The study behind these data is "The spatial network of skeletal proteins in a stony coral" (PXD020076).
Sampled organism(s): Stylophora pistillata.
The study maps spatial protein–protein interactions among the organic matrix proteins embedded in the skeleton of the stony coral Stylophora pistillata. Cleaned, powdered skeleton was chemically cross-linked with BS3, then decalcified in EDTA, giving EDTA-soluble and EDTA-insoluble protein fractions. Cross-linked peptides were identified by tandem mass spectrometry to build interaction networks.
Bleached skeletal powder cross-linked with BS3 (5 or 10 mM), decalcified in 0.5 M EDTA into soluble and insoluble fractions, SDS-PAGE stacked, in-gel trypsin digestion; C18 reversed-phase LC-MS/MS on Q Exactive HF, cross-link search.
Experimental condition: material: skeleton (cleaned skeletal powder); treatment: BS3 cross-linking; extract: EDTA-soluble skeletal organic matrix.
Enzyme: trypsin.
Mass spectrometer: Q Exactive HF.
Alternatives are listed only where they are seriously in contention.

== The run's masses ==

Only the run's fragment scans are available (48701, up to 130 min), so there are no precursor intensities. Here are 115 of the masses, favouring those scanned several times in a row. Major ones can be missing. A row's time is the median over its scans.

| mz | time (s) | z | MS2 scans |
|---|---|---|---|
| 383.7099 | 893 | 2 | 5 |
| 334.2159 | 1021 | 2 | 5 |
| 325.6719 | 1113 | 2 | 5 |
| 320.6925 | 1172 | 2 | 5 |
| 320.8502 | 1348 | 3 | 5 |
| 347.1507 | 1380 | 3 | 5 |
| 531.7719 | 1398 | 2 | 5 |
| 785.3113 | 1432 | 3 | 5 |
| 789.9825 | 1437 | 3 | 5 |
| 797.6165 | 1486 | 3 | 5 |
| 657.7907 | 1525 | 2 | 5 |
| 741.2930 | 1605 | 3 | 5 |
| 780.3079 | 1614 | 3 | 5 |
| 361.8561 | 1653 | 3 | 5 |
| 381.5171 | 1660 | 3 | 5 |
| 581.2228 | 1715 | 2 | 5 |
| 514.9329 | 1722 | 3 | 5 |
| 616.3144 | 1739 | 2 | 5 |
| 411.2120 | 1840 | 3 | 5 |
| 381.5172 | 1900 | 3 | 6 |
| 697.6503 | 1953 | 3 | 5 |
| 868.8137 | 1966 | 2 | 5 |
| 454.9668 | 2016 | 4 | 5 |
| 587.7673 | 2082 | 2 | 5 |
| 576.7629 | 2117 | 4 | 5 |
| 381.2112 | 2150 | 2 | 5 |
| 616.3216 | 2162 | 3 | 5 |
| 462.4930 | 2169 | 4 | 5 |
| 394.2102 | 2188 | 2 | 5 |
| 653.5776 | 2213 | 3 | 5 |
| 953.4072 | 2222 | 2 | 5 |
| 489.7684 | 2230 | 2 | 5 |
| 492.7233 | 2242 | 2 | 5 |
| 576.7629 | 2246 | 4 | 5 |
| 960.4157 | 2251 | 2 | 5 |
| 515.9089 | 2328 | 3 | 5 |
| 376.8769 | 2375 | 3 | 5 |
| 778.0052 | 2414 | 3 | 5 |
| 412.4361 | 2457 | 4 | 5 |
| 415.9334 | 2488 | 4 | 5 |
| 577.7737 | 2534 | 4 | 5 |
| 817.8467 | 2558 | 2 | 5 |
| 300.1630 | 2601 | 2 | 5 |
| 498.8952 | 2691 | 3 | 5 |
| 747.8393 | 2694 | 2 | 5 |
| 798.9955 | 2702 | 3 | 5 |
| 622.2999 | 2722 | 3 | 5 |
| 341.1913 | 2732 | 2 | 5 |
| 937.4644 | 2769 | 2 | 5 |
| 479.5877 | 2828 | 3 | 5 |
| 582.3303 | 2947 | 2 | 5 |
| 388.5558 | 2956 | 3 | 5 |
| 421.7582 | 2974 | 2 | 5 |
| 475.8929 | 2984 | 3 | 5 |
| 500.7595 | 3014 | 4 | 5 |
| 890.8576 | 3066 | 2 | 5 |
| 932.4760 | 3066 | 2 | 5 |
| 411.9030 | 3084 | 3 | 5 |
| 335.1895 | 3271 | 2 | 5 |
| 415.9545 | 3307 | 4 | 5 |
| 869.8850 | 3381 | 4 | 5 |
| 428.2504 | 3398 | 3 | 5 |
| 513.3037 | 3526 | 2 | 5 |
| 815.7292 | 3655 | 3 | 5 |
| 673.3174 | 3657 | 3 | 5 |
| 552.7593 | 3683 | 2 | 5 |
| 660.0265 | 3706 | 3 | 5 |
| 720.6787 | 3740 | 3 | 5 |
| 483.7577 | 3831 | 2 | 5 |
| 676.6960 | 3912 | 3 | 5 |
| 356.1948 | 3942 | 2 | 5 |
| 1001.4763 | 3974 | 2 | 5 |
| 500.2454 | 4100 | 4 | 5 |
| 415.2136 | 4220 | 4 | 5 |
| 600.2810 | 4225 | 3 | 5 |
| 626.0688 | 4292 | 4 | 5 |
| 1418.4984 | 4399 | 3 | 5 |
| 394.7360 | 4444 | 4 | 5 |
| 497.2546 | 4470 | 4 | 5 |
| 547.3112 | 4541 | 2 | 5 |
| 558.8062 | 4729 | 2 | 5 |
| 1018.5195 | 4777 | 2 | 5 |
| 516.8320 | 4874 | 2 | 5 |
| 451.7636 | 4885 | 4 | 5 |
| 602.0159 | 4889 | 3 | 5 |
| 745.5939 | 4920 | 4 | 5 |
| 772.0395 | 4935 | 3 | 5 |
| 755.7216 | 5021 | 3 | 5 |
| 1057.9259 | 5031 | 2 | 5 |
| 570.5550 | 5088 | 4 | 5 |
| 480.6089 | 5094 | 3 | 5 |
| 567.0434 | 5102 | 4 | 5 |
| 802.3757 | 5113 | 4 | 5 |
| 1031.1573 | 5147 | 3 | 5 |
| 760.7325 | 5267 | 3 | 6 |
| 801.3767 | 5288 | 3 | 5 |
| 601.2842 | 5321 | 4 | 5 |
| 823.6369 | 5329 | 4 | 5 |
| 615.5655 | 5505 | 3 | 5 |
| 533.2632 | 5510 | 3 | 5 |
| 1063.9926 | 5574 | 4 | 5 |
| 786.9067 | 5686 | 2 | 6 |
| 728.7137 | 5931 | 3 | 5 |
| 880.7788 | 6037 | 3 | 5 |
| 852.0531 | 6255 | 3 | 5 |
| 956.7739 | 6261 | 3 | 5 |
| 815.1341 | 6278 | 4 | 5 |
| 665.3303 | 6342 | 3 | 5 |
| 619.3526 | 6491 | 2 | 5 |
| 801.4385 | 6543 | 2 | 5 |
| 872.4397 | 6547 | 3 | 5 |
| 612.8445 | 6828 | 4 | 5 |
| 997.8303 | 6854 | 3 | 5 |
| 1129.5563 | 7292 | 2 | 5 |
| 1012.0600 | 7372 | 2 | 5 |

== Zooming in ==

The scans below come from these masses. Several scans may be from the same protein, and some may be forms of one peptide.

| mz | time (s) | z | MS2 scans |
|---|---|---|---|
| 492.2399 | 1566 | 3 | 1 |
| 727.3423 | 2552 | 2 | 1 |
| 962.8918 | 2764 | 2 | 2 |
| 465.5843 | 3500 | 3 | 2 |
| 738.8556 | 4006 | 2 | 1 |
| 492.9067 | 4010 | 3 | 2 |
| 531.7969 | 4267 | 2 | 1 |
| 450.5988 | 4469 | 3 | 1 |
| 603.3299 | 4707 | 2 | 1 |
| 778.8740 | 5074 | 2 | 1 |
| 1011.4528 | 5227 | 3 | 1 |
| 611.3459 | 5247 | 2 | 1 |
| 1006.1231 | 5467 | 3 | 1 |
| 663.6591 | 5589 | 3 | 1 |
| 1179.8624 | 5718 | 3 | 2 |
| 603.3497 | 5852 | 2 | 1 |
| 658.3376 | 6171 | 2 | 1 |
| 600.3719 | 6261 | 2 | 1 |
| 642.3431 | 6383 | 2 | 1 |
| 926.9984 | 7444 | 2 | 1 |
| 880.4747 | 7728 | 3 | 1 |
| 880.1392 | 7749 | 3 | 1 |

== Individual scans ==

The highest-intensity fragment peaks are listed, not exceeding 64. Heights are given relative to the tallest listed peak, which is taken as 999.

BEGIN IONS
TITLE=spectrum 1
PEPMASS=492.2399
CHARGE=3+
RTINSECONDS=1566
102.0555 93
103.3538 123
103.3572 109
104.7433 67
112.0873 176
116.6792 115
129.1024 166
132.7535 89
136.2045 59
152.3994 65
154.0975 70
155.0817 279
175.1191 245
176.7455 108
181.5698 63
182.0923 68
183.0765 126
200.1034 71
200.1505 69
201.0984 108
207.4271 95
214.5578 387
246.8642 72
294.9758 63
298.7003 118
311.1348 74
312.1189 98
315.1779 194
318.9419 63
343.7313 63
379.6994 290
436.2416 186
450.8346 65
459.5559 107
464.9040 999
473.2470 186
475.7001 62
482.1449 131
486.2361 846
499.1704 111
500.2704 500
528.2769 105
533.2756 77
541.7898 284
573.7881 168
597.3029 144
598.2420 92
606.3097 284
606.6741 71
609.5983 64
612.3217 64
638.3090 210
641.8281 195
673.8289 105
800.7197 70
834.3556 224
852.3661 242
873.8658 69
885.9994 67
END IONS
Peaks accounted for: 175.1191 [y1], 473.2470 [y4], 315.1779 [y5++], 379.6994 [y6++], 436.2416 [y7++], 500.2704 [y8++], 573.7881 [y9++], 638.3090 [y10++], 673.8289 [y11++], 200.1034 [b2], 612.3217 [y5-NH3], 541.7898 [y9-CH4SO++], 606.3097 [y10-CH4SO++], 641.8281 [y11-CH4SO++], 182.0923 [b2-H2O], 183.0765 [b2-NH3], 311.1348 [b3-H2O], 312.1189 [b3-NH3], 486.2361 [precursor-H2O+++], 102.0555 [E immonium], 112.0873 [R-NH3 immonium]
Top candidate: QAEM[Oxidation]QLERPSNR [99%]
Protein: CUB and sushi domain-containing protein 3 (Csmd3, A0A2B4RTT9)

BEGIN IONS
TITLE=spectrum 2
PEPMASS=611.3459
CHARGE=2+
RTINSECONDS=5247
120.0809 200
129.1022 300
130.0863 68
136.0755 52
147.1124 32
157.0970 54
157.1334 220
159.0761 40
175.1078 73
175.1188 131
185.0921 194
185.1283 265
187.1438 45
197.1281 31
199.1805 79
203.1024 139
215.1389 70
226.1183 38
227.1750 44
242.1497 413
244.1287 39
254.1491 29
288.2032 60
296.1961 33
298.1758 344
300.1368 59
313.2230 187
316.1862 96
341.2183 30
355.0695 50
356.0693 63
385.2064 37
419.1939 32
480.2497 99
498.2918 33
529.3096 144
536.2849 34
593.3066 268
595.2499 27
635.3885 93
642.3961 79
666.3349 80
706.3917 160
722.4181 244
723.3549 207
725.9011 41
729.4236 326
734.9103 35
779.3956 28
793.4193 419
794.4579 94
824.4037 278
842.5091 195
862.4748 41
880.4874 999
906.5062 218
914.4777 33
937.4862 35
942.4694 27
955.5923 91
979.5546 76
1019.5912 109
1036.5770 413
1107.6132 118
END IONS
Peaks accounted for: 175.1188 [y1], 288.2032 [y2], 536.2849 [y4], 593.3066 [y5], 706.3917 [y6], 793.4193 [y7], 906.5062 [y8], 1019.5912 [y9], 203.1024 [b2], 316.1862 [b3], 529.3096 [y5-CH4SO], 642.3961 [y6-CH4SO], 729.4236 [y7-CH4SO], 842.5091 [y8-CH4SO], 955.5923 [y9-CH4SO], 185.0921 [b2-H2O], 298.1758 [b3-H2O], 498.2918 [b5-H2O], 175.1078 [a2], 419.1939 [internal LGTM[Oxidation]]
Top candidate: TTLLSLGTM[Oxidation]IR [99%]
Protein: Apolipophorin (2, A0A2B4RUI0)

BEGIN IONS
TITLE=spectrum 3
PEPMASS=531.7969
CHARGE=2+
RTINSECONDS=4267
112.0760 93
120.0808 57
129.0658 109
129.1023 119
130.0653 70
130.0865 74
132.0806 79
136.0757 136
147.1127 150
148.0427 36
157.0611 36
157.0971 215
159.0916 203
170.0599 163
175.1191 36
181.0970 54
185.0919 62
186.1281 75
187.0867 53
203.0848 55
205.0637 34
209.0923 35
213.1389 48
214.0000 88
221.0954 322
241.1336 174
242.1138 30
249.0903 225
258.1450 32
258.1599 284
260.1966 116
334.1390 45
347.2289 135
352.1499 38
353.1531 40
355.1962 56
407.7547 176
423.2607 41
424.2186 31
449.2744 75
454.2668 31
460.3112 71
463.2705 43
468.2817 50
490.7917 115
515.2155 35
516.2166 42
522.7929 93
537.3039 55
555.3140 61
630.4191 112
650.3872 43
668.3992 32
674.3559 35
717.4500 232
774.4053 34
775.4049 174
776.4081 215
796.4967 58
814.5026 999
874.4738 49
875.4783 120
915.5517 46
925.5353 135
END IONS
Peaks accounted for: 147.1127 [y1], 260.1966 [y2], 347.2289 [y3], 460.3112 [y4], 630.4191 [y6], 717.4500 [y7], 814.5026 [y8], 407.7547 [y8++], 915.5517 [y9], 249.0903 [b2], 129.1023 [y1-H2O], 130.0865 [y1-NH3], 796.4967 [y8-H2O], 449.2744 [y9-H2O++], 185.0919 [b2-CH4SO], 221.0954 [a2], 522.7929 [precursor-H2O++], 242.1138 [internal PSG], 258.1450 [internal SGL], 355.1962 [internal PSGL], 468.2817 [internal PSGLL], 555.3140 [internal PSGLLS]
Top candidate: M[Oxidation]TPSGLLSLK [99%]
Protein: Apolipophorin (2, A0A2B4RUI0)

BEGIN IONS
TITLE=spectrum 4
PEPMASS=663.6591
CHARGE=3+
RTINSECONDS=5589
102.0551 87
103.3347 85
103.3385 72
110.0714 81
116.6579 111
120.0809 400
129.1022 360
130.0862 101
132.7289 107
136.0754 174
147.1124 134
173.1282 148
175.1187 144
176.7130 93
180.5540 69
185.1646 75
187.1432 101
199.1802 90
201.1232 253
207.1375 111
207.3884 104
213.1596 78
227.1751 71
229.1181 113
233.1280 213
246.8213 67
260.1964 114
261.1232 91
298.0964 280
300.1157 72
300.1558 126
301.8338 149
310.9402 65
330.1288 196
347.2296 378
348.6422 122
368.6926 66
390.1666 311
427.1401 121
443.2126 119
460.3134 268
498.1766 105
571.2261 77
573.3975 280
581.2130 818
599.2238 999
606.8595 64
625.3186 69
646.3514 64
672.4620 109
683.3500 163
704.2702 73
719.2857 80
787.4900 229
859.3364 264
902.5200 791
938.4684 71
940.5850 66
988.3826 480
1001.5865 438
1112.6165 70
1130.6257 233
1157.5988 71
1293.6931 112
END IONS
Peaks accounted for: 147.1124 [y1], 260.1964 [y2], 347.2296 [y3], 460.3134 [y4], 573.3975 [y5], 672.4620 [y6], 787.4900 [y7], 902.5200 [y8], 1001.5865 [y9], 1130.6257 [y10], 1293.6931 [y11], 298.0964 [b2], 427.1401 [b3], 498.1766 [b4], 599.2238 [b5], 300.1157 [b5++], 348.6422 [b6++], 859.3364 [b7], 988.3826 [b8], 129.1022 [y1-H2O], 130.0862 [y1-NH3], 1112.6165 [y10-H2O], 581.2130 [b5-H2O], 571.2261 [a5], 173.1282 [internal IS-CO], 185.1646 [internal VI-CO], 199.1802 [internal II-CO], 201.1232 [internal IS], 213.1596 [internal VI], 227.1751 [internal II], 229.1181 [internal EV], 233.1280 [internal PY-CO], 261.1232 [internal PY], 330.1288 [internal VDD], 390.1666 [internal PYE], 443.2126 [internal DDVI], 719.2857 [internal PYEVDD], 102.0551 [E immonium], 110.0714 [H immonium], 136.0754 [Y immonium]
Top candidate: HC[Carbamidomethyl]EATPYEVDDVIISLK [99%]
Protein: Apolipophorin (2, A0A2B4RUI0)

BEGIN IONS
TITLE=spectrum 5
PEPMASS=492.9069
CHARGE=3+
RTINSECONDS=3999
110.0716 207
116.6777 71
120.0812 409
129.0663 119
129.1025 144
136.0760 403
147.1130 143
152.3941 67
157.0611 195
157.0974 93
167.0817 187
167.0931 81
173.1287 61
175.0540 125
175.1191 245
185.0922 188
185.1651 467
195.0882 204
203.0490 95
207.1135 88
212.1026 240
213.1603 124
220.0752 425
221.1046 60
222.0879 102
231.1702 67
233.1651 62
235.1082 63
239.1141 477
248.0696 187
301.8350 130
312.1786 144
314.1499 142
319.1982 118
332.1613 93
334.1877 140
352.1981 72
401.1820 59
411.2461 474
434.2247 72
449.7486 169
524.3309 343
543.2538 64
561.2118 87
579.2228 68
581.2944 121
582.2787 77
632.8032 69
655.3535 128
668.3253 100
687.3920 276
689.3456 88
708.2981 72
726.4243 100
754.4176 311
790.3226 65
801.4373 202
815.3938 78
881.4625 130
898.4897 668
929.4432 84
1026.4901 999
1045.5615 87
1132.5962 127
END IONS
Peaks accounted for: 175.1191 [y1], 312.1786 [y2], 411.2461 [y3], 524.3309 [y4], 687.3920 [y5], 801.4373 [y6], 898.4897 [y7], 449.7486 [y7++], 1045.5615 [y8], 1132.5962 [y9], 248.0696 [b2], 579.2228 [b5], 790.3226 [b7], 881.4625 [y7-NH3], 561.2118 [b5-H2O], 220.0752 [a2], 157.0974 [internal SP-CO], 167.0817 [internal SP-H2O], 185.0922 [internal SP], 185.1651 [internal IV-CO], 207.1135 [internal SF-CO], 212.1026 [internal PN], 213.1603 [internal IV], 235.1082 [internal SF], 314.1499 [internal PSF-H2O], 332.1613 [internal PSF], 543.2538 [internal PSFPN], 110.0716 [H immonium], 120.0812 [F immonium], 136.0760 [Y immonium]
Top candidate: C[Carbamidomethyl]SPSFPNYIVHR [99%]
Protein: Uncharacterized protein (AWC38_SpisGene21282, A0A2B4RA77)

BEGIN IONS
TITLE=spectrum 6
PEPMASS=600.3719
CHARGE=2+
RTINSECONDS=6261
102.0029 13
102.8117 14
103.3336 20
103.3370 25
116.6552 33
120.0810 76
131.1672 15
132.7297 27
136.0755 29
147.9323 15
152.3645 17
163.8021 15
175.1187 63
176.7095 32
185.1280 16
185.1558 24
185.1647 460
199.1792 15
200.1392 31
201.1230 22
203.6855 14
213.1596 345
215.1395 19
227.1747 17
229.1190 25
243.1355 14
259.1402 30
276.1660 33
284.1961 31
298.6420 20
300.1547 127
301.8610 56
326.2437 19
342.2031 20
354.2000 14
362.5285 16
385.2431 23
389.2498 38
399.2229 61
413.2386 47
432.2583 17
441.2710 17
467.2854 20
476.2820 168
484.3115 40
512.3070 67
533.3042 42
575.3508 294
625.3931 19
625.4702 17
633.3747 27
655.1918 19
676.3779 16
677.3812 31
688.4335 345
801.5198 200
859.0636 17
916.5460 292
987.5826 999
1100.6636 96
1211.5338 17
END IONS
Peaks accounted for: 175.1187 [y1], 575.3508 [y5], 688.4335 [y6], 801.5198 [y7], 916.5460 [y8], 987.5826 [y9], 1100.6636 [y10], 213.1596 [b2], 284.1961 [b3], 399.2229 [b4], 512.3070 [b5], 625.3931 [b6], 185.1647 [a2], 484.3115 [a5], 185.1280 [internal LA], 199.1792 [internal LL-CO], 201.1230 [internal IS], 227.1747 [internal LL], 229.1190 [internal DL], 300.1547 [internal LAD], 342.2031 [internal DLL], 413.2386 [internal LADL]
Top candidate: VLADLLISLSR [99%]
Protein: CUB and sushi domain-containing protein 3 (Csmd3, A0A2B4RTT9)

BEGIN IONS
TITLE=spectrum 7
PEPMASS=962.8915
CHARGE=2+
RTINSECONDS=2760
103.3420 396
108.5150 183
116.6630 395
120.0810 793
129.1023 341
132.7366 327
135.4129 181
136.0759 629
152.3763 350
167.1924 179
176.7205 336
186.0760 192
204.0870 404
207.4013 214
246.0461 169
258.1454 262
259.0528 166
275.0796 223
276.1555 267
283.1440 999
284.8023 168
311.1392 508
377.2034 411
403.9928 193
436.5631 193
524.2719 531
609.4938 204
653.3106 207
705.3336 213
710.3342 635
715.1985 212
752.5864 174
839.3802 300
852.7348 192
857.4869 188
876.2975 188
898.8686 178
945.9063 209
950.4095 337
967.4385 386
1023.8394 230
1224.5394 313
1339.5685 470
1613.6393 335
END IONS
Peaks accounted for: 276.1555 [y2], 377.2034 [y3], 524.2719 [y4], 653.3106 [y5], 710.3342 [y6], 839.3802 [y7], 967.4385 [y8], 1224.5394 [y10], 1339.5685 [y11], 1613.6393 [y13], 311.1392 [b2], 129.1023 [y1-H2O], 258.1454 [y2-H2O], 950.4095 [y8-NH3], 283.1440 [a2], 275.0796 [internal NC[Carbamidomethyl]], 120.0810 [F immonium], 136.0759 [Y immonium]
Top candidate: FYNC[Carbamidomethyl]DEQQEGEFTEK as its M+1 isotope [99%]
Protein: Apolipophorin (2, A0A2B4RUI0)

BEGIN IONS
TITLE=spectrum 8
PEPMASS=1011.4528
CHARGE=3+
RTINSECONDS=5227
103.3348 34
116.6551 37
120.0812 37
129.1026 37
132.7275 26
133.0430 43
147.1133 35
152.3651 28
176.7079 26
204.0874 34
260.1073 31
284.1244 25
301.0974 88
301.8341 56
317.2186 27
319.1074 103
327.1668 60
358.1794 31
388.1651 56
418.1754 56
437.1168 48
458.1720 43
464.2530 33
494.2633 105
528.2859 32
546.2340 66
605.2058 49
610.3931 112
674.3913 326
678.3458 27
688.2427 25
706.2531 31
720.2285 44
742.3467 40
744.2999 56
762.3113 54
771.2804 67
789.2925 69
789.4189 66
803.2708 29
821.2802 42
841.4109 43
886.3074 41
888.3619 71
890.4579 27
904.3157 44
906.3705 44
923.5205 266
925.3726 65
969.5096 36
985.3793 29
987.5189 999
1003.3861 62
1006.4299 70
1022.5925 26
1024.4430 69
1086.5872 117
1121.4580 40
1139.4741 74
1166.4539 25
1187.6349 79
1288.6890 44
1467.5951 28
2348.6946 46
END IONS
Peaks accounted for: 147.1133 [y1], 317.2186 [y3], 464.2530 [y4], 674.3913 [y6], 789.4189 [y7], 890.4579 [y8], 987.5189 [y9], 494.2633 [y9++], 1086.5872 [y10], 1187.6349 [y11], 1288.6890 [y12], 319.1074 [b3], 418.1754 [b4], 546.2340 [b5], 129.1026 [y1-H2O], 610.3931 [y6-CH4SO], 923.5205 [y9-CH4SO], 969.5096 [y9-H2O], 1022.5925 [y10-CH4SO], 301.0974 [b3-H2O], 260.1073 [internal C[Carbamidomethyl]V], 284.1244 [internal DPA], 358.1794 [internal PLM[Oxidation]], 388.1651 [internal C[Carbamidomethyl]VQ], 458.1720 [internal PAC[Carbamidomethyl]E], 528.2859 [internal PLM[Oxidation]AV], 133.0430 [C(cam) immonium]
Top candidate: GTC[Carbamidomethyl]VQTEYVDPAC[Carbamidomethyl]EMTTVPTDPLM[Oxidation]AVK as its M+3 isotope [70%]; alternatively GTC[Carbamidomethyl]VQ[Deamidated]TEYVDPAC[Carbamidomethyl]EMTTVPTDPLM[Oxidation]AVK as its M+2 isotope [20%]
Protein: Uncharacterized protein (AWC38_SpisGene21282, A0A2B4RA77)

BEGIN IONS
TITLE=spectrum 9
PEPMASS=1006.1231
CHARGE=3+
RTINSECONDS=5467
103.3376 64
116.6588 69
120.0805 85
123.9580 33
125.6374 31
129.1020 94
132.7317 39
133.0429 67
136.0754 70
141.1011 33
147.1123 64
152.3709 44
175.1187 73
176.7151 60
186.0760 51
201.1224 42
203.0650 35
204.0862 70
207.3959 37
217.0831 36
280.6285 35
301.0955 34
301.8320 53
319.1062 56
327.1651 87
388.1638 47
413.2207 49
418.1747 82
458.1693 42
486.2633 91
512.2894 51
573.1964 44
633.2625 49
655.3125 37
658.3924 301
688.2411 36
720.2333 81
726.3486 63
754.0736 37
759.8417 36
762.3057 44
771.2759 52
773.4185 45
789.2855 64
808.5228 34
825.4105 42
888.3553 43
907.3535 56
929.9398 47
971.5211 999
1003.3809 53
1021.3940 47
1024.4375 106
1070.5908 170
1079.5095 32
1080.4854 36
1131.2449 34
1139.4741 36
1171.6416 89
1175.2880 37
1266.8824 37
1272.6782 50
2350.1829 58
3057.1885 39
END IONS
Peaks accounted for: 147.1123 [y1], 658.3924 [y6], 773.4185 [y7], 971.5211 [y9], 486.2633 [y9++], 1070.5908 [y10], 1171.6416 [y11], 1272.6782 [y12], 319.1062 [b3], 418.1747 [b4], 129.1020 [y1-H2O], 301.0955 [b3-H2O], 201.1224 [internal TV], 217.0831 [internal TD], 413.2207 [internal PLMA], 458.1693 [internal PAC[Carbamidomethyl]E], 512.2894 [internal PLMAV], 655.3125 [internal PTDPLM], 133.0429 [C(cam) immonium], 136.0754 [Y immonium]
Top candidate: GTC[Carbamidomethyl]VQ[Deamidated]TEYVDPAC[Carbamidomethyl]EMTTVPTDPLMAVK as its M+2 isotope [85%]
Protein: Uncharacterized protein (AWC38_SpisGene21282, A0A2B4RA77)

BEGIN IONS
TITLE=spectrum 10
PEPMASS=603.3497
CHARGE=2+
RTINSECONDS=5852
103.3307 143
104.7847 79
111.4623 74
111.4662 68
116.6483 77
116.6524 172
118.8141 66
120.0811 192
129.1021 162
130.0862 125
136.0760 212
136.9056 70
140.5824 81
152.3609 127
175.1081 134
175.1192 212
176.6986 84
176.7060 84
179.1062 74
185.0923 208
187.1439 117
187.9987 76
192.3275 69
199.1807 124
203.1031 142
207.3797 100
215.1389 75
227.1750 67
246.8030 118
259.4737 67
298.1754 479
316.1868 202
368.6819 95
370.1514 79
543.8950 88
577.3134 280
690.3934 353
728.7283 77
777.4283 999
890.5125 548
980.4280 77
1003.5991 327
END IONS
Against scan 2, this peptide measures about 15.99 Da lighter. Recurring here: scan 2's b2, b3 and y1. Moved by the same mass: that scan's y5 to 577.3134, y6 to 690.3934, y7 to 777.4283, y8 to 890.5125, y9 to 1003.5991.
Peaks accounted for: 175.1192 [y1], 577.3134 [y5], 690.3934 [y6], 777.4283 [y7], 890.5125 [y8], 1003.5991 [y9], 203.1031 [b2], 316.1868 [b3], 185.0923 [b2-H2O], 298.1754 [b3-H2O], 175.1081 [a2], 187.1439 [internal TL-CO], 199.1807 [internal LL-CO], 215.1389 [internal TL], 227.1750 [internal LL]
Top candidate: TTLLSLGTMIR [99%]
Protein: Apolipophorin (2, A0A2B4RUI0)

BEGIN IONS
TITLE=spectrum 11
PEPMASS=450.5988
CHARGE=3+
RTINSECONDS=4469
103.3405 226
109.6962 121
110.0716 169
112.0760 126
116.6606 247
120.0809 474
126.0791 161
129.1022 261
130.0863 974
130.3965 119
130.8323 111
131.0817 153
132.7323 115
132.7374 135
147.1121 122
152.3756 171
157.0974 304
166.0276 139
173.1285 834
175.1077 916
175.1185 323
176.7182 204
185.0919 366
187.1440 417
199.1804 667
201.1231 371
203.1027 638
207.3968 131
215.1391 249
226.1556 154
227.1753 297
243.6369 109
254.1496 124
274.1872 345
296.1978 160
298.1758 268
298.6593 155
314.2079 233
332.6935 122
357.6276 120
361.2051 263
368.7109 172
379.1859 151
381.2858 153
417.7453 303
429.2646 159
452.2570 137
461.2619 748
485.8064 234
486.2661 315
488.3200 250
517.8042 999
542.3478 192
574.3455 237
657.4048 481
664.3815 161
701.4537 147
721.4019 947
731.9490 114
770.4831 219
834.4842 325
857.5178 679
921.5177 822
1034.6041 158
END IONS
Against scan 2, the neutral mass is about 128.10 Da heavier. Recurring here: scan 2's b2. Moved by the same mass: that scan's y4 to 664.3815 (y5 here), y5 to 721.4019 (y6 here), y6 to 834.4842 (y7 here), y7 to 921.5177 (y8 here), y8 to 1034.6041 (y9 here).
Peaks accounted for: 147.1121 [y1], 664.3815 [y5], 332.6935 [y5++], 721.4019 [y6], 361.2051 [y6++], 834.4842 [y7], 417.7453 [y7++], 921.5177 [y8], 461.2619 [y8++], 1034.6041 [y9], 517.8042 [y9++], 574.3455 [y10++], 203.1027 [b2], 429.2646 [b4], 129.1022 [y1-H2O], 130.0863 [y1-NH3], 657.4048 [y6-CH4SO], 770.4831 [y7-CH4SO], 857.5178 [y8-CH4SO], 452.2570 [y8-H2O++], 485.8064 [y9-CH4SO++], 542.3478 [y10-CH4SO++], 185.0919 [b2-H2O], 298.1758 [b3-H2O], 175.1077 [a2], 173.1285 [internal LS-CO], 187.1440 [internal TL-CO], 199.1804 [internal LL-CO], 201.1231 [internal LS], 215.1391 [internal TL], 227.1753 [internal LL], 296.1978 [internal LLS-H2O], 314.2079 [internal LLS]
Top candidate: TTLLSLGTM[Oxidation]IRK [99%]
Protein: Apolipophorin (2, A0A2B4RUI0)

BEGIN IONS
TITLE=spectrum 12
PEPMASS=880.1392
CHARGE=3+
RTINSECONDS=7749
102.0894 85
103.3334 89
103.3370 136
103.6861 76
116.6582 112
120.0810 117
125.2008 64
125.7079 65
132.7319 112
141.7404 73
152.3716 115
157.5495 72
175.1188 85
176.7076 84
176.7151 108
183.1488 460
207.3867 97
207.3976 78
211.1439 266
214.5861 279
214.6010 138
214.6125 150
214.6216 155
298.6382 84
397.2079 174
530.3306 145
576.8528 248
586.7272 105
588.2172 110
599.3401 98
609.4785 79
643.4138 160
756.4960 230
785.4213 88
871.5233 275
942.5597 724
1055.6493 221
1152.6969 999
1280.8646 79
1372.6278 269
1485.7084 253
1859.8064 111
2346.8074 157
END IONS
Peaks accounted for: 175.1188 [y1], 530.3306 [y4], 643.4138 [y5], 756.4960 [y6], 871.5233 [y7], 942.5597 [y8], 1055.6493 [y9], 1152.6969 [y10], 576.8528 [y10++], 599.3401 [b5], 785.4213 [b6], 1372.6278 [b11], 1485.7084 [b12], 183.1488 [internal IP-CO], 211.1439 [internal IP], 397.2079 [internal PIAD]
Top candidate: LKDLEWLEDDDIPIADLIELLR as its M+1 isotope [99%]
Protein: Apolipophorin (2, A0A2B4RUI0)

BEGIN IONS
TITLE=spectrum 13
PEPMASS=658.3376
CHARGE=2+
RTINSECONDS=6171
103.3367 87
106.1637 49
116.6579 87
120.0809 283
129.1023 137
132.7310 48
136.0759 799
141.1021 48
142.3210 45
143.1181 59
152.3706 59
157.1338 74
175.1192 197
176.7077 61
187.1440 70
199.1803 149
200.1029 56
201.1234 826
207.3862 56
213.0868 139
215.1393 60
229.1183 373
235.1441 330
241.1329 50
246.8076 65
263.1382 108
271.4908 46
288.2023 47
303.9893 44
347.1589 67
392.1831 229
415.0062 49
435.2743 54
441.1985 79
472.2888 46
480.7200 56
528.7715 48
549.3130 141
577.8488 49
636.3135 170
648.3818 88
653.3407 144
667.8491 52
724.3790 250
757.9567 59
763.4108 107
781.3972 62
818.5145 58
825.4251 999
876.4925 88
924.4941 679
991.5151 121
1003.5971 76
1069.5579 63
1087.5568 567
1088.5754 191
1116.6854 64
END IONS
Peaks accounted for: 175.1192 [y1], 288.2023 [y2], 435.2743 [y3], 653.3407 [y4], 724.3790 [y5], 825.4251 [y6], 924.4941 [y7], 1087.5568 [y8], 229.1183 [b2], 392.1831 [b3], 636.3135 [y4-NH3], 201.1234 [a2], 235.1441 [internal YV-CO], 263.1382 [internal YV], 120.0809 [F immonium], 136.0759 [Y immonium]
Top candidate: DIYVTAW[Dioxidation]FLR [90%]
Protein: Apolipophorin (2, A0A2B4RUI0)

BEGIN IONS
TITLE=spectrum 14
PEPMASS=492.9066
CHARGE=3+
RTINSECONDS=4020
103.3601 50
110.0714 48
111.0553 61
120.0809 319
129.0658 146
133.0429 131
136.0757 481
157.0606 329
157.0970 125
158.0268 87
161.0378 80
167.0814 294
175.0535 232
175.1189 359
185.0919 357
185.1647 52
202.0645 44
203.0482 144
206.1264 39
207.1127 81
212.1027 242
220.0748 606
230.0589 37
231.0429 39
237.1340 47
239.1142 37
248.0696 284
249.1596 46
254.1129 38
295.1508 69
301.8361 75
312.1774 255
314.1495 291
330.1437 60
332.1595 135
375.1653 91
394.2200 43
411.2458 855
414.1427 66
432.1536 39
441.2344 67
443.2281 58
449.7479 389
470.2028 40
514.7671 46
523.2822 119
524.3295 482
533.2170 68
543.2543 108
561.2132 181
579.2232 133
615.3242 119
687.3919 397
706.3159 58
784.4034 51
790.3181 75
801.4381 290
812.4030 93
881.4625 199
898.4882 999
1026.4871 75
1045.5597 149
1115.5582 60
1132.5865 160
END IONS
The same precursor as scan 5 and at about the same time. The peaks in common include scan 5's y3, y4, y5, y6, y7, y7++, y8 and y9.
Peaks accounted for: 175.1189 [y1], 312.1774 [y2], 411.2458 [y3], 206.1264 [y3++], 524.3295 [y4], 687.3919 [y5], 801.4381 [y6], 898.4882 [y7], 449.7479 [y7++], 1045.5597 [y8], 523.2822 [y8++], 1132.5865 [y9], 615.3242 [y10++], 248.0696 [b2], 432.1536 [b4], 579.2232 [b5], 790.3181 [b7], 295.1508 [y2-NH3], 394.2200 [y3-NH3], 784.4034 [y6-NH3], 881.4625 [y7-NH3], 441.2344 [y7-NH3++], 514.7671 [y8-NH3++], 1115.5582 [y9-NH3], 230.0589 [b2-H2O], 414.1427 [b4-H2O], 561.2132 [b5-H2O], 133.0429 [a1], 220.0748 [a2], 157.0970 [internal SP-CO], 167.0814 [internal SP-H2O], 185.0919 [internal SP], 212.1027 [internal PN], 237.1340 [internal VH], 314.1495 [internal PSF-H2O], 332.1595 [internal PSF], 375.1653 [internal PNY], 543.2543 [internal PSFPN], 706.3159 [internal PSFPNY], 110.0714 [H immonium], 120.0809 [F immonium], 136.0757 [Y immonium]
Top candidate: C[Carbamidomethyl]SPSFPNYIVHR [99%]
Protein: Uncharacterized protein (AWC38_SpisGene21282, A0A2B4RA77)

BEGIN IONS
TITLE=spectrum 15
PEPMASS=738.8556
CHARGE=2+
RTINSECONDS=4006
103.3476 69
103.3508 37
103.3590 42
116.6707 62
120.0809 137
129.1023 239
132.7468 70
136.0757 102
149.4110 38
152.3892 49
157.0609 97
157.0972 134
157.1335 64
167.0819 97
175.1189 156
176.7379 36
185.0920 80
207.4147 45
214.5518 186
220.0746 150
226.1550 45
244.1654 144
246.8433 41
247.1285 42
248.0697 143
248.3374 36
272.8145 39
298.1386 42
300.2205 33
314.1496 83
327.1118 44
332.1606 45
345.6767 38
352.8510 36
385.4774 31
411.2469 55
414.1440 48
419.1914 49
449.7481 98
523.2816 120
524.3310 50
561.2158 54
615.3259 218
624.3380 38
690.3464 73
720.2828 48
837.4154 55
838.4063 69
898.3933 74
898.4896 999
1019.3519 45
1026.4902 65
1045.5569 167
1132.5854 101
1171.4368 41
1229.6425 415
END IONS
The same neutral mass as scan 14, at another charge and at about the same time. Shared peaks include that scan's y3, y4, y7, y7++, y8, y8++, y9 and y10++.
Peaks accounted for: 175.1189 [y1], 411.2469 [y3], 524.3310 [y4], 898.4896 [y7], 449.7481 [y7++], 1045.5569 [y8], 523.2816 [y8++], 1132.5854 [y9], 1229.6425 [y10], 615.3259 [y10++], 248.0697 [b2], 327.1118 [b3-H2O], 414.1440 [b4-H2O], 561.2158 [b5-H2O], 220.0746 [a2], 157.0972 [internal SP-CO], 167.0819 [internal SP-H2O], 185.0920 [internal SP], 314.1496 [internal PSF-H2O], 332.1606 [internal PSF], 419.1914 [internal SPSF], 120.0809 [F immonium], 136.0757 [Y immonium]
Top candidate: C[Carbamidomethyl]SPSFPNYIVHR [99%]
Protein: Uncharacterized protein (AWC38_SpisGene21282, A0A2B4RA77)

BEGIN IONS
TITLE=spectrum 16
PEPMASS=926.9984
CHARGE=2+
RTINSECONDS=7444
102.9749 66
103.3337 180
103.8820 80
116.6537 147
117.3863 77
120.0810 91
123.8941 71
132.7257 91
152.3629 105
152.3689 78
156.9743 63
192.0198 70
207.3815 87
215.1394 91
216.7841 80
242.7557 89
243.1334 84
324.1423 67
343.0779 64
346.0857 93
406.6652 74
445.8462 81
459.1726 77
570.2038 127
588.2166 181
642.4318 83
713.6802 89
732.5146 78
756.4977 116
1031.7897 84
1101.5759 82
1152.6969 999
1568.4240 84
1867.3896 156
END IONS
Peaks accounted for: 756.4977 [y6], 1152.6969 [y10], 243.1334 [b2], 588.2166 [b5], 570.2038 [b5-H2O], 215.1394 [a2], 346.0857 [internal DDD], 459.1726 [internal DDDI]
Top candidate: LEDDDIPIADLIELLR [90%]
Protein: Apolipophorin (2, A0A2B4RUI0)

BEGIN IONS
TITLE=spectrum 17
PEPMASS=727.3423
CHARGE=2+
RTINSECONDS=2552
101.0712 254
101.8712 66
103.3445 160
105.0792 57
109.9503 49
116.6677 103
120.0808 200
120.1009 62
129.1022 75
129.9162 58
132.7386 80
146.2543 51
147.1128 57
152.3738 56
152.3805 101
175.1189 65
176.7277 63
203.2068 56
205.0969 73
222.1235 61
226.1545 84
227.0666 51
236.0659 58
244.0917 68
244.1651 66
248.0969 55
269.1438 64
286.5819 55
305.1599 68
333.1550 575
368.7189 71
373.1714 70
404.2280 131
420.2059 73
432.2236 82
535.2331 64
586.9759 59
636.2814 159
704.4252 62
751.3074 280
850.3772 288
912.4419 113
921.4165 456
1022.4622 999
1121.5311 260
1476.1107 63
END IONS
Peaks accounted for: 147.1128 [y1], 420.2059 [y4], 535.2331 [y5], 636.2814 [y6], 751.3074 [y7], 850.3772 [y8], 921.4165 [y9], 1022.4622 [y10], 205.0969 [b2], 333.1550 [b3], 432.2236 [b4], 129.1022 [y1-H2O], 305.1599 [a3], 404.2280 [a4], 101.0712 [Q immonium], 120.0808 [F immonium]
Top candidate: FGQVTAVDTDSEGK [99%]
Protein: Peptidyl-glycine alpha-amidating monooxygenase A (pam-a, A0A2B4T0K1)

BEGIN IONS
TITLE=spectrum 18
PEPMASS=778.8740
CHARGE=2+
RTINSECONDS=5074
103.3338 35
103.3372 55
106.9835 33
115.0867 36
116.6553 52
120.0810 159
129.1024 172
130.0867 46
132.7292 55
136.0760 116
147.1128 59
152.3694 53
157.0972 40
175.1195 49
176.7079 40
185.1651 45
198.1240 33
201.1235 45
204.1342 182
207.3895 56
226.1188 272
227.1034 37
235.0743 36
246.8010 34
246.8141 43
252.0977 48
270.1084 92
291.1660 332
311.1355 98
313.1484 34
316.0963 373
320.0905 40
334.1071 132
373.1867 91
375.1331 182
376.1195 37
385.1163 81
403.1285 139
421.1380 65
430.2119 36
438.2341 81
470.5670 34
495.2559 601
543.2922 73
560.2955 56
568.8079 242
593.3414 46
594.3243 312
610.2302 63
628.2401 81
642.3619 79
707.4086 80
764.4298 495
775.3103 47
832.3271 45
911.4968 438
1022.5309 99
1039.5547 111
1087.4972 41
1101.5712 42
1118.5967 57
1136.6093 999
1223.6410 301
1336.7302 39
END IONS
Peaks accounted for: 147.1128 [y1], 204.1342 [y2], 291.1660 [y3], 438.2341 [y4], 495.2559 [y5], 594.3243 [y6], 707.4086 [y7], 764.4298 [y8], 911.4968 [y9], 1039.5547 [y10], 1136.6093 [y11], 568.8079 [y11++], 1223.6410 [y12], 334.1071 [b3], 421.1380 [b4], 129.1024 [y1-H2O], 130.0867 [y1-NH3], 1022.5309 [y10-NH3], 1118.5967 [y11-H2O], 560.2955 [y11-NH3++], 270.1084 [b3-CH4SO], 316.0963 [b3-H2O], 403.1285 [b4-H2O], 628.2401 [b6-H2O], 775.3103 [b7-H2O], 832.3271 [b8-H2O], 157.0972 [internal VG], 198.1240 [internal PQ-CO], 226.1188 [internal PQ], 235.0743 [internal M[Oxidation]S], 313.1484 [internal SPQ], 373.1867 [internal PQF], 543.2922 [internal PQFGL], 642.3619 [internal PQFGLV], 120.0810 [F immonium]
Top candidate: EGM[Oxidation]SPQFGLVGFSGK [99%]
Protein: Apolipophorin (2, A0A2B4RUI0)

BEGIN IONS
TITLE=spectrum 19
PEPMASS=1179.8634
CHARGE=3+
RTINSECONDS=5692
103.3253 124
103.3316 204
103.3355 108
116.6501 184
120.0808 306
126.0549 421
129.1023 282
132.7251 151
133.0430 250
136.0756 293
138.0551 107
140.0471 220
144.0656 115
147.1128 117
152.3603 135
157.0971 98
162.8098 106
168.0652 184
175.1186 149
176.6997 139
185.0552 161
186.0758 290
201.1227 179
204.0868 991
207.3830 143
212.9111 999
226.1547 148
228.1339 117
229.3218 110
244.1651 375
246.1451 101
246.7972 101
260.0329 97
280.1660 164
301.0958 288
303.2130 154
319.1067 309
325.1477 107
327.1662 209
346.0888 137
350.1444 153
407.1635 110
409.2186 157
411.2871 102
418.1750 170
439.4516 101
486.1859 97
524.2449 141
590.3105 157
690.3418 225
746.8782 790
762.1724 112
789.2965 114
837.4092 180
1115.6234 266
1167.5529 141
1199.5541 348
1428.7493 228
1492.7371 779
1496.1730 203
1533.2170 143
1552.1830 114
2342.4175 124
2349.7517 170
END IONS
Peaks accounted for: 175.1186 [y1], 409.2186 [y3], 524.2449 [y4], 590.3105 [y10++], 1492.7371 [y13], 746.8782 [y13++], 319.1067 [b3], 418.1750 [b4], 1115.6234 [y10-CH4SO], 1428.7493 [y13-CH4SO], 301.0958 [b3-H2O], 120.0808 [F immonium], 133.0430 [C(cam) immonium], 136.0756 [Y immonium]
Top candidate: GTC[Carbamidomethyl]VQ[Deamidated]TEYVDPAC[Carbamidomethyl]EMTTVPTDPLM[Oxidation]AVKDFSR as its M+2 isotope [55%]; alternatively GTC[Carbamidomethyl]VQTEYVDPAC[Carbamidomethyl]EMTTVPTDPLM[Oxidation]AVKDFSR as its M+3 isotope [5%]
Protein: Uncharacterized protein (AWC38_SpisGene21282, A0A2B4RA77), if the peptide is right

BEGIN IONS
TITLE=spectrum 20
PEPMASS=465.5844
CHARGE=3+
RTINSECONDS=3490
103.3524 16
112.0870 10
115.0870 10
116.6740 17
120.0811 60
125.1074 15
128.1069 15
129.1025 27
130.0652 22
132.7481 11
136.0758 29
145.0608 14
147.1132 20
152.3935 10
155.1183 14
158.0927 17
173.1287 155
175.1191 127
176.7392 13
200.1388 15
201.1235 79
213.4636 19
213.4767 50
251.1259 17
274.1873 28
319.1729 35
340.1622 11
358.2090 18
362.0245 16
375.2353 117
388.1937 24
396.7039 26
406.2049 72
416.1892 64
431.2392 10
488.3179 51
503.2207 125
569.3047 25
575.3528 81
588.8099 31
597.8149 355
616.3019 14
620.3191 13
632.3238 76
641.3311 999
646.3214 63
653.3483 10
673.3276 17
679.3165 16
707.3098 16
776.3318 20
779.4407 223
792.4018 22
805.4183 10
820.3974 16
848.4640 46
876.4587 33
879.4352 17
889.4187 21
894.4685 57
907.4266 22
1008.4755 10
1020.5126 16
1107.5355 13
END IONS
Peaks accounted for: 175.1191 [y1], 274.1873 [y2], 375.2353 [y3], 488.3179 [y4], 575.3528 [y5], 779.4407 [y7], 894.4685 [y8], 569.3047 [y10++], 597.8149 [y11++], 641.3311 [y12++], 201.1235 [b2], 616.3019 [b6], 673.3276 [b7], 820.3974 [b8], 907.4266 [b9], 1020.5126 [b10], 158.0927 [y1-NH3], 358.2090 [y3-NH3], 876.4587 [y8-H2O], 588.8099 [y11-H2O++], 632.3238 [y12-H2O++], 889.4187 [b9-H2O], 173.1287 [a2], 792.4018 [a8], 879.4352 [a9], 145.0608 [internal SG], 388.1937 [internal SGSR], 416.1892 [internal GSRN[Deamidated]], 112.0870 [R-NH3 immonium], 120.0811 [F immonium]
Top candidate: LSGSRN[Deamidated]GFSITVR [99%]
Protein: CUB and sushi domain-containing protein 3 (Csmd3, A0A2B4RTT9)

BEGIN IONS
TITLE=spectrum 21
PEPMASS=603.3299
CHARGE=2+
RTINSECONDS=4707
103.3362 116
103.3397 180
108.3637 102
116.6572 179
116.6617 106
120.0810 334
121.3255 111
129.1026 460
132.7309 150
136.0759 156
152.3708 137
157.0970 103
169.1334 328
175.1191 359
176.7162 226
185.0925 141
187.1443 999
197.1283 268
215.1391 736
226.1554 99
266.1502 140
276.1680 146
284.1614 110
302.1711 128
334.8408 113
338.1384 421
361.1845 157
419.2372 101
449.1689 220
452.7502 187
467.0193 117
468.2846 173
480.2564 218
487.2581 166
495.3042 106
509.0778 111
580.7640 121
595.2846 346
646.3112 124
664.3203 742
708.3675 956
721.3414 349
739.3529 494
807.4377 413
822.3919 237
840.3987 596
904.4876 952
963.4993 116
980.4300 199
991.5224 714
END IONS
Peaks accounted for: 175.1191 [y1], 595.2846 [y4], 708.3675 [y5], 807.4377 [y6], 904.4876 [y7], 452.7502 [y7++], 991.5224 [y8], 215.1391 [b2], 302.1711 [b3], 487.2581 [y8-H2O++], 197.1283 [b2-H2O], 284.1614 [b3-H2O], 187.1443 [a2], 157.0970 [internal SP-CO], 185.0925 [internal SP]
Top candidate: TLSPVLTTW[Dioxidation]R [85%]
Protein: Apolipophorin (2, A0A2B4RUI0)

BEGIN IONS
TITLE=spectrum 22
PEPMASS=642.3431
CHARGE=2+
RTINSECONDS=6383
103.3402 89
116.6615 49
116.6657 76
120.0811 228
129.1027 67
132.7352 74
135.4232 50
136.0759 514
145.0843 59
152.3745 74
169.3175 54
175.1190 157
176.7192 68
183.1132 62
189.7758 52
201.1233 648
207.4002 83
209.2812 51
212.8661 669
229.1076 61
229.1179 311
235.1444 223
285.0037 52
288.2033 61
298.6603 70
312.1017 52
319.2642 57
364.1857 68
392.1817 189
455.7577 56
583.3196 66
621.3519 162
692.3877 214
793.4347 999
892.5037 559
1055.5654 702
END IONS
Against scan 13, the neutral mass is about 31.99 Da lighter. Shared peaks include scan 13's b2, b3, y1 and y2. Moved by the same mass: that scan's y4 to 621.3519, y5 to 692.3877, y6 to 793.4347, y7 to 892.5037, y8 to 1055.5654.
Peaks accounted for: 175.1190 [y1], 288.2033 [y2], 621.3519 [y4], 692.3877 [y5], 793.4347 [y6], 892.5037 [y7], 1055.5654 [y8], 229.1179 [b2], 392.1817 [b3], 201.1233 [a2], 364.1857 [a3], 120.0811 [F immonium], 136.0759 [Y immonium]
Top candidate: DIYVTAWFLR [99%]
Protein: Apolipophorin (2, A0A2B4RUI0)

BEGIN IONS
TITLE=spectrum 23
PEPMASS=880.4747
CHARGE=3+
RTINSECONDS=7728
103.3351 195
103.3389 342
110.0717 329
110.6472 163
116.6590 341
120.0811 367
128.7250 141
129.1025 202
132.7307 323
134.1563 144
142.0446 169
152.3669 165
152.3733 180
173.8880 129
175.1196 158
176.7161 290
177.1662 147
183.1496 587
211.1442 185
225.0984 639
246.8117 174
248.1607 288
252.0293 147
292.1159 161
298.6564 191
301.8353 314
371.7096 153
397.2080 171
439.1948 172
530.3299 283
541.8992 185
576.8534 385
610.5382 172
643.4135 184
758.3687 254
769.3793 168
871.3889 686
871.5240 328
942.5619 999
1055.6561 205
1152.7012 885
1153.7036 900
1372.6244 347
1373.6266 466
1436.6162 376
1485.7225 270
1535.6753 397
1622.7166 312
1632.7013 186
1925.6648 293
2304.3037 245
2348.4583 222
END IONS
Peaks accounted for: 175.1196 [y1], 530.3299 [y4], 643.4135 [y5], 871.5240 [y7], 942.5619 [y8], 1055.6561 [y9], 1152.7012 [y10], 576.8534 [y10++], 1372.6244 [b11], 1485.7225 [b12], 397.2080 [internal PIAD], 1153.7036 [y10 M+1], 1373.6266 [b11 M+1]
Top candidate: LKDLEWLEDDDIPIADLIELLR as its M+2 isotope [90%]
Protein: Apolipophorin (2, A0A2B4RUI0)

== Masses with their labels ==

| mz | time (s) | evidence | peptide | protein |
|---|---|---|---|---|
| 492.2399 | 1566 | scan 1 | QAEM[Oxidation]QLERPSNR | Csmd3 |
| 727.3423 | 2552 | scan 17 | FGQVTAVDTDSEGK | pam-a |
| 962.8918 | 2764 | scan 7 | FYNC[Carbamidomethyl]DEQQEGEFTEK as its M+1 isotope | Apolipophorin (A0A2B4RUI0) |
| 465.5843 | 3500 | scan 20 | LSGSRN[Deamidated]GFSITVR | Csmd3 |
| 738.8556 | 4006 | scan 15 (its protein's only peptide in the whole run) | C[Carbamidomethyl]SPSFPNYIVHR | Uncharacterized protein (A0A2B4RA77) (rests on one peptide) |
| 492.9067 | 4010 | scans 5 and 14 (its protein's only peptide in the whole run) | C[Carbamidomethyl]SPSFPNYIVHR | Uncharacterized protein (A0A2B4RA77) (rests on one peptide) |
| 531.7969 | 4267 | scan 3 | M[Oxidation]TPSGLLSLK | Apolipophorin (A0A2B4RUI0) |
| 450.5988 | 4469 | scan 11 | TTLLSLGTM[Oxidation]IRK | Apolipophorin (A0A2B4RUI0) |
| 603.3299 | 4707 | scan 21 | TLSPVLTTW[Dioxidation]R | Apolipophorin (A0A2B4RUI0) |
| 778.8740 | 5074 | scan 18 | EGM[Oxidation]SPQFGLVGFSGK | Apolipophorin (A0A2B4RUI0) |
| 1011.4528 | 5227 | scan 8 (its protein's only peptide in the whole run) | GTC[Carbamidomethyl]VQTEYVDPAC[Carbamidomethyl]EMTTVPTDPLM[Oxidation]AVK as its M+3 isotope (uncertain) | Uncharacterized protein (A0A2B4RA77) (rests on one peptide) |
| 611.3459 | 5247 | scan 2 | TTLLSLGTM[Oxidation]IR | Apolipophorin (A0A2B4RUI0) |
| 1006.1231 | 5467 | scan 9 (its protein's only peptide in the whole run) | GTC[Carbamidomethyl]VQ[Deamidated]TEYVDPAC[Carbamidomethyl]EMTTVPTDPLMAVK as its M+2 isotope | Uncharacterized protein (A0A2B4RA77) (rests on one peptide) |
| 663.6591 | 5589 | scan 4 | HC[Carbamidomethyl]EATPYEVDDVIISLK | Apolipophorin (A0A2B4RUI0) |
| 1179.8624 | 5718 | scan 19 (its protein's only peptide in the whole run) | GTC[Carbamidomethyl]VQ[Deamidated]TEYVDPAC[Carbamidomethyl]EMTTVPTDPLM[Oxidation]AVKDFSR as its M+2 isotope (uncertain) | Uncharacterized protein (A0A2B4RA77), if the peptide is right (rests on one peptide) |
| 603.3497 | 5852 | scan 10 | TTLLSLGTMIR | Apolipophorin (A0A2B4RUI0) |
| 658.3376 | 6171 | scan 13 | DIYVTAW[Dioxidation]FLR | Apolipophorin (A0A2B4RUI0) |
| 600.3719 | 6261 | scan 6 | VLADLLISLSR | Csmd3 |
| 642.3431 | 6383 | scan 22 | DIYVTAWFLR | Apolipophorin (A0A2B4RUI0) |
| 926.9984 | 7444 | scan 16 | LEDDDIPIADLIELLR | Apolipophorin (A0A2B4RUI0) |
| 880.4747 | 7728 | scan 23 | LKDLEWLEDDDIPIADLIELLR as its M+2 isotope | Apolipophorin (A0A2B4RUI0) |
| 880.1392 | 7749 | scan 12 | LKDLEWLEDDDIPIADLIELLR as its M+1 isotope | Apolipophorin (A0A2B4RUI0) |

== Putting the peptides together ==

- Scans 1, 6 and 20: 3 peptides of CUB and sushi domain-containing protein 3 (Csmd3, A0A2B4RTT9). These scans cover residues 293-305, 513-523 and 554-565 of its 594 residues.
- Scans 2, 3, 4, 7, 10, 11, 12, 13, 16, 18, 21, 22 and 23: 10 peptides of Apolipophorin (2, A0A2B4RUI0). These scans cover residues 358-372, 446-457, 488-504, 762-771, 782-803, 2240-2249, 2395-2404 and 2747-2761 of its 2976 residues.
- Scans 5, 8, 9, 14 and 15: 2 peptides of Uncharacterized protein (AWC38_SpisGene21282, A0A2B4RA77). These scans cover residues 693-731 of its 998 residues. Scan 19 may belong here too.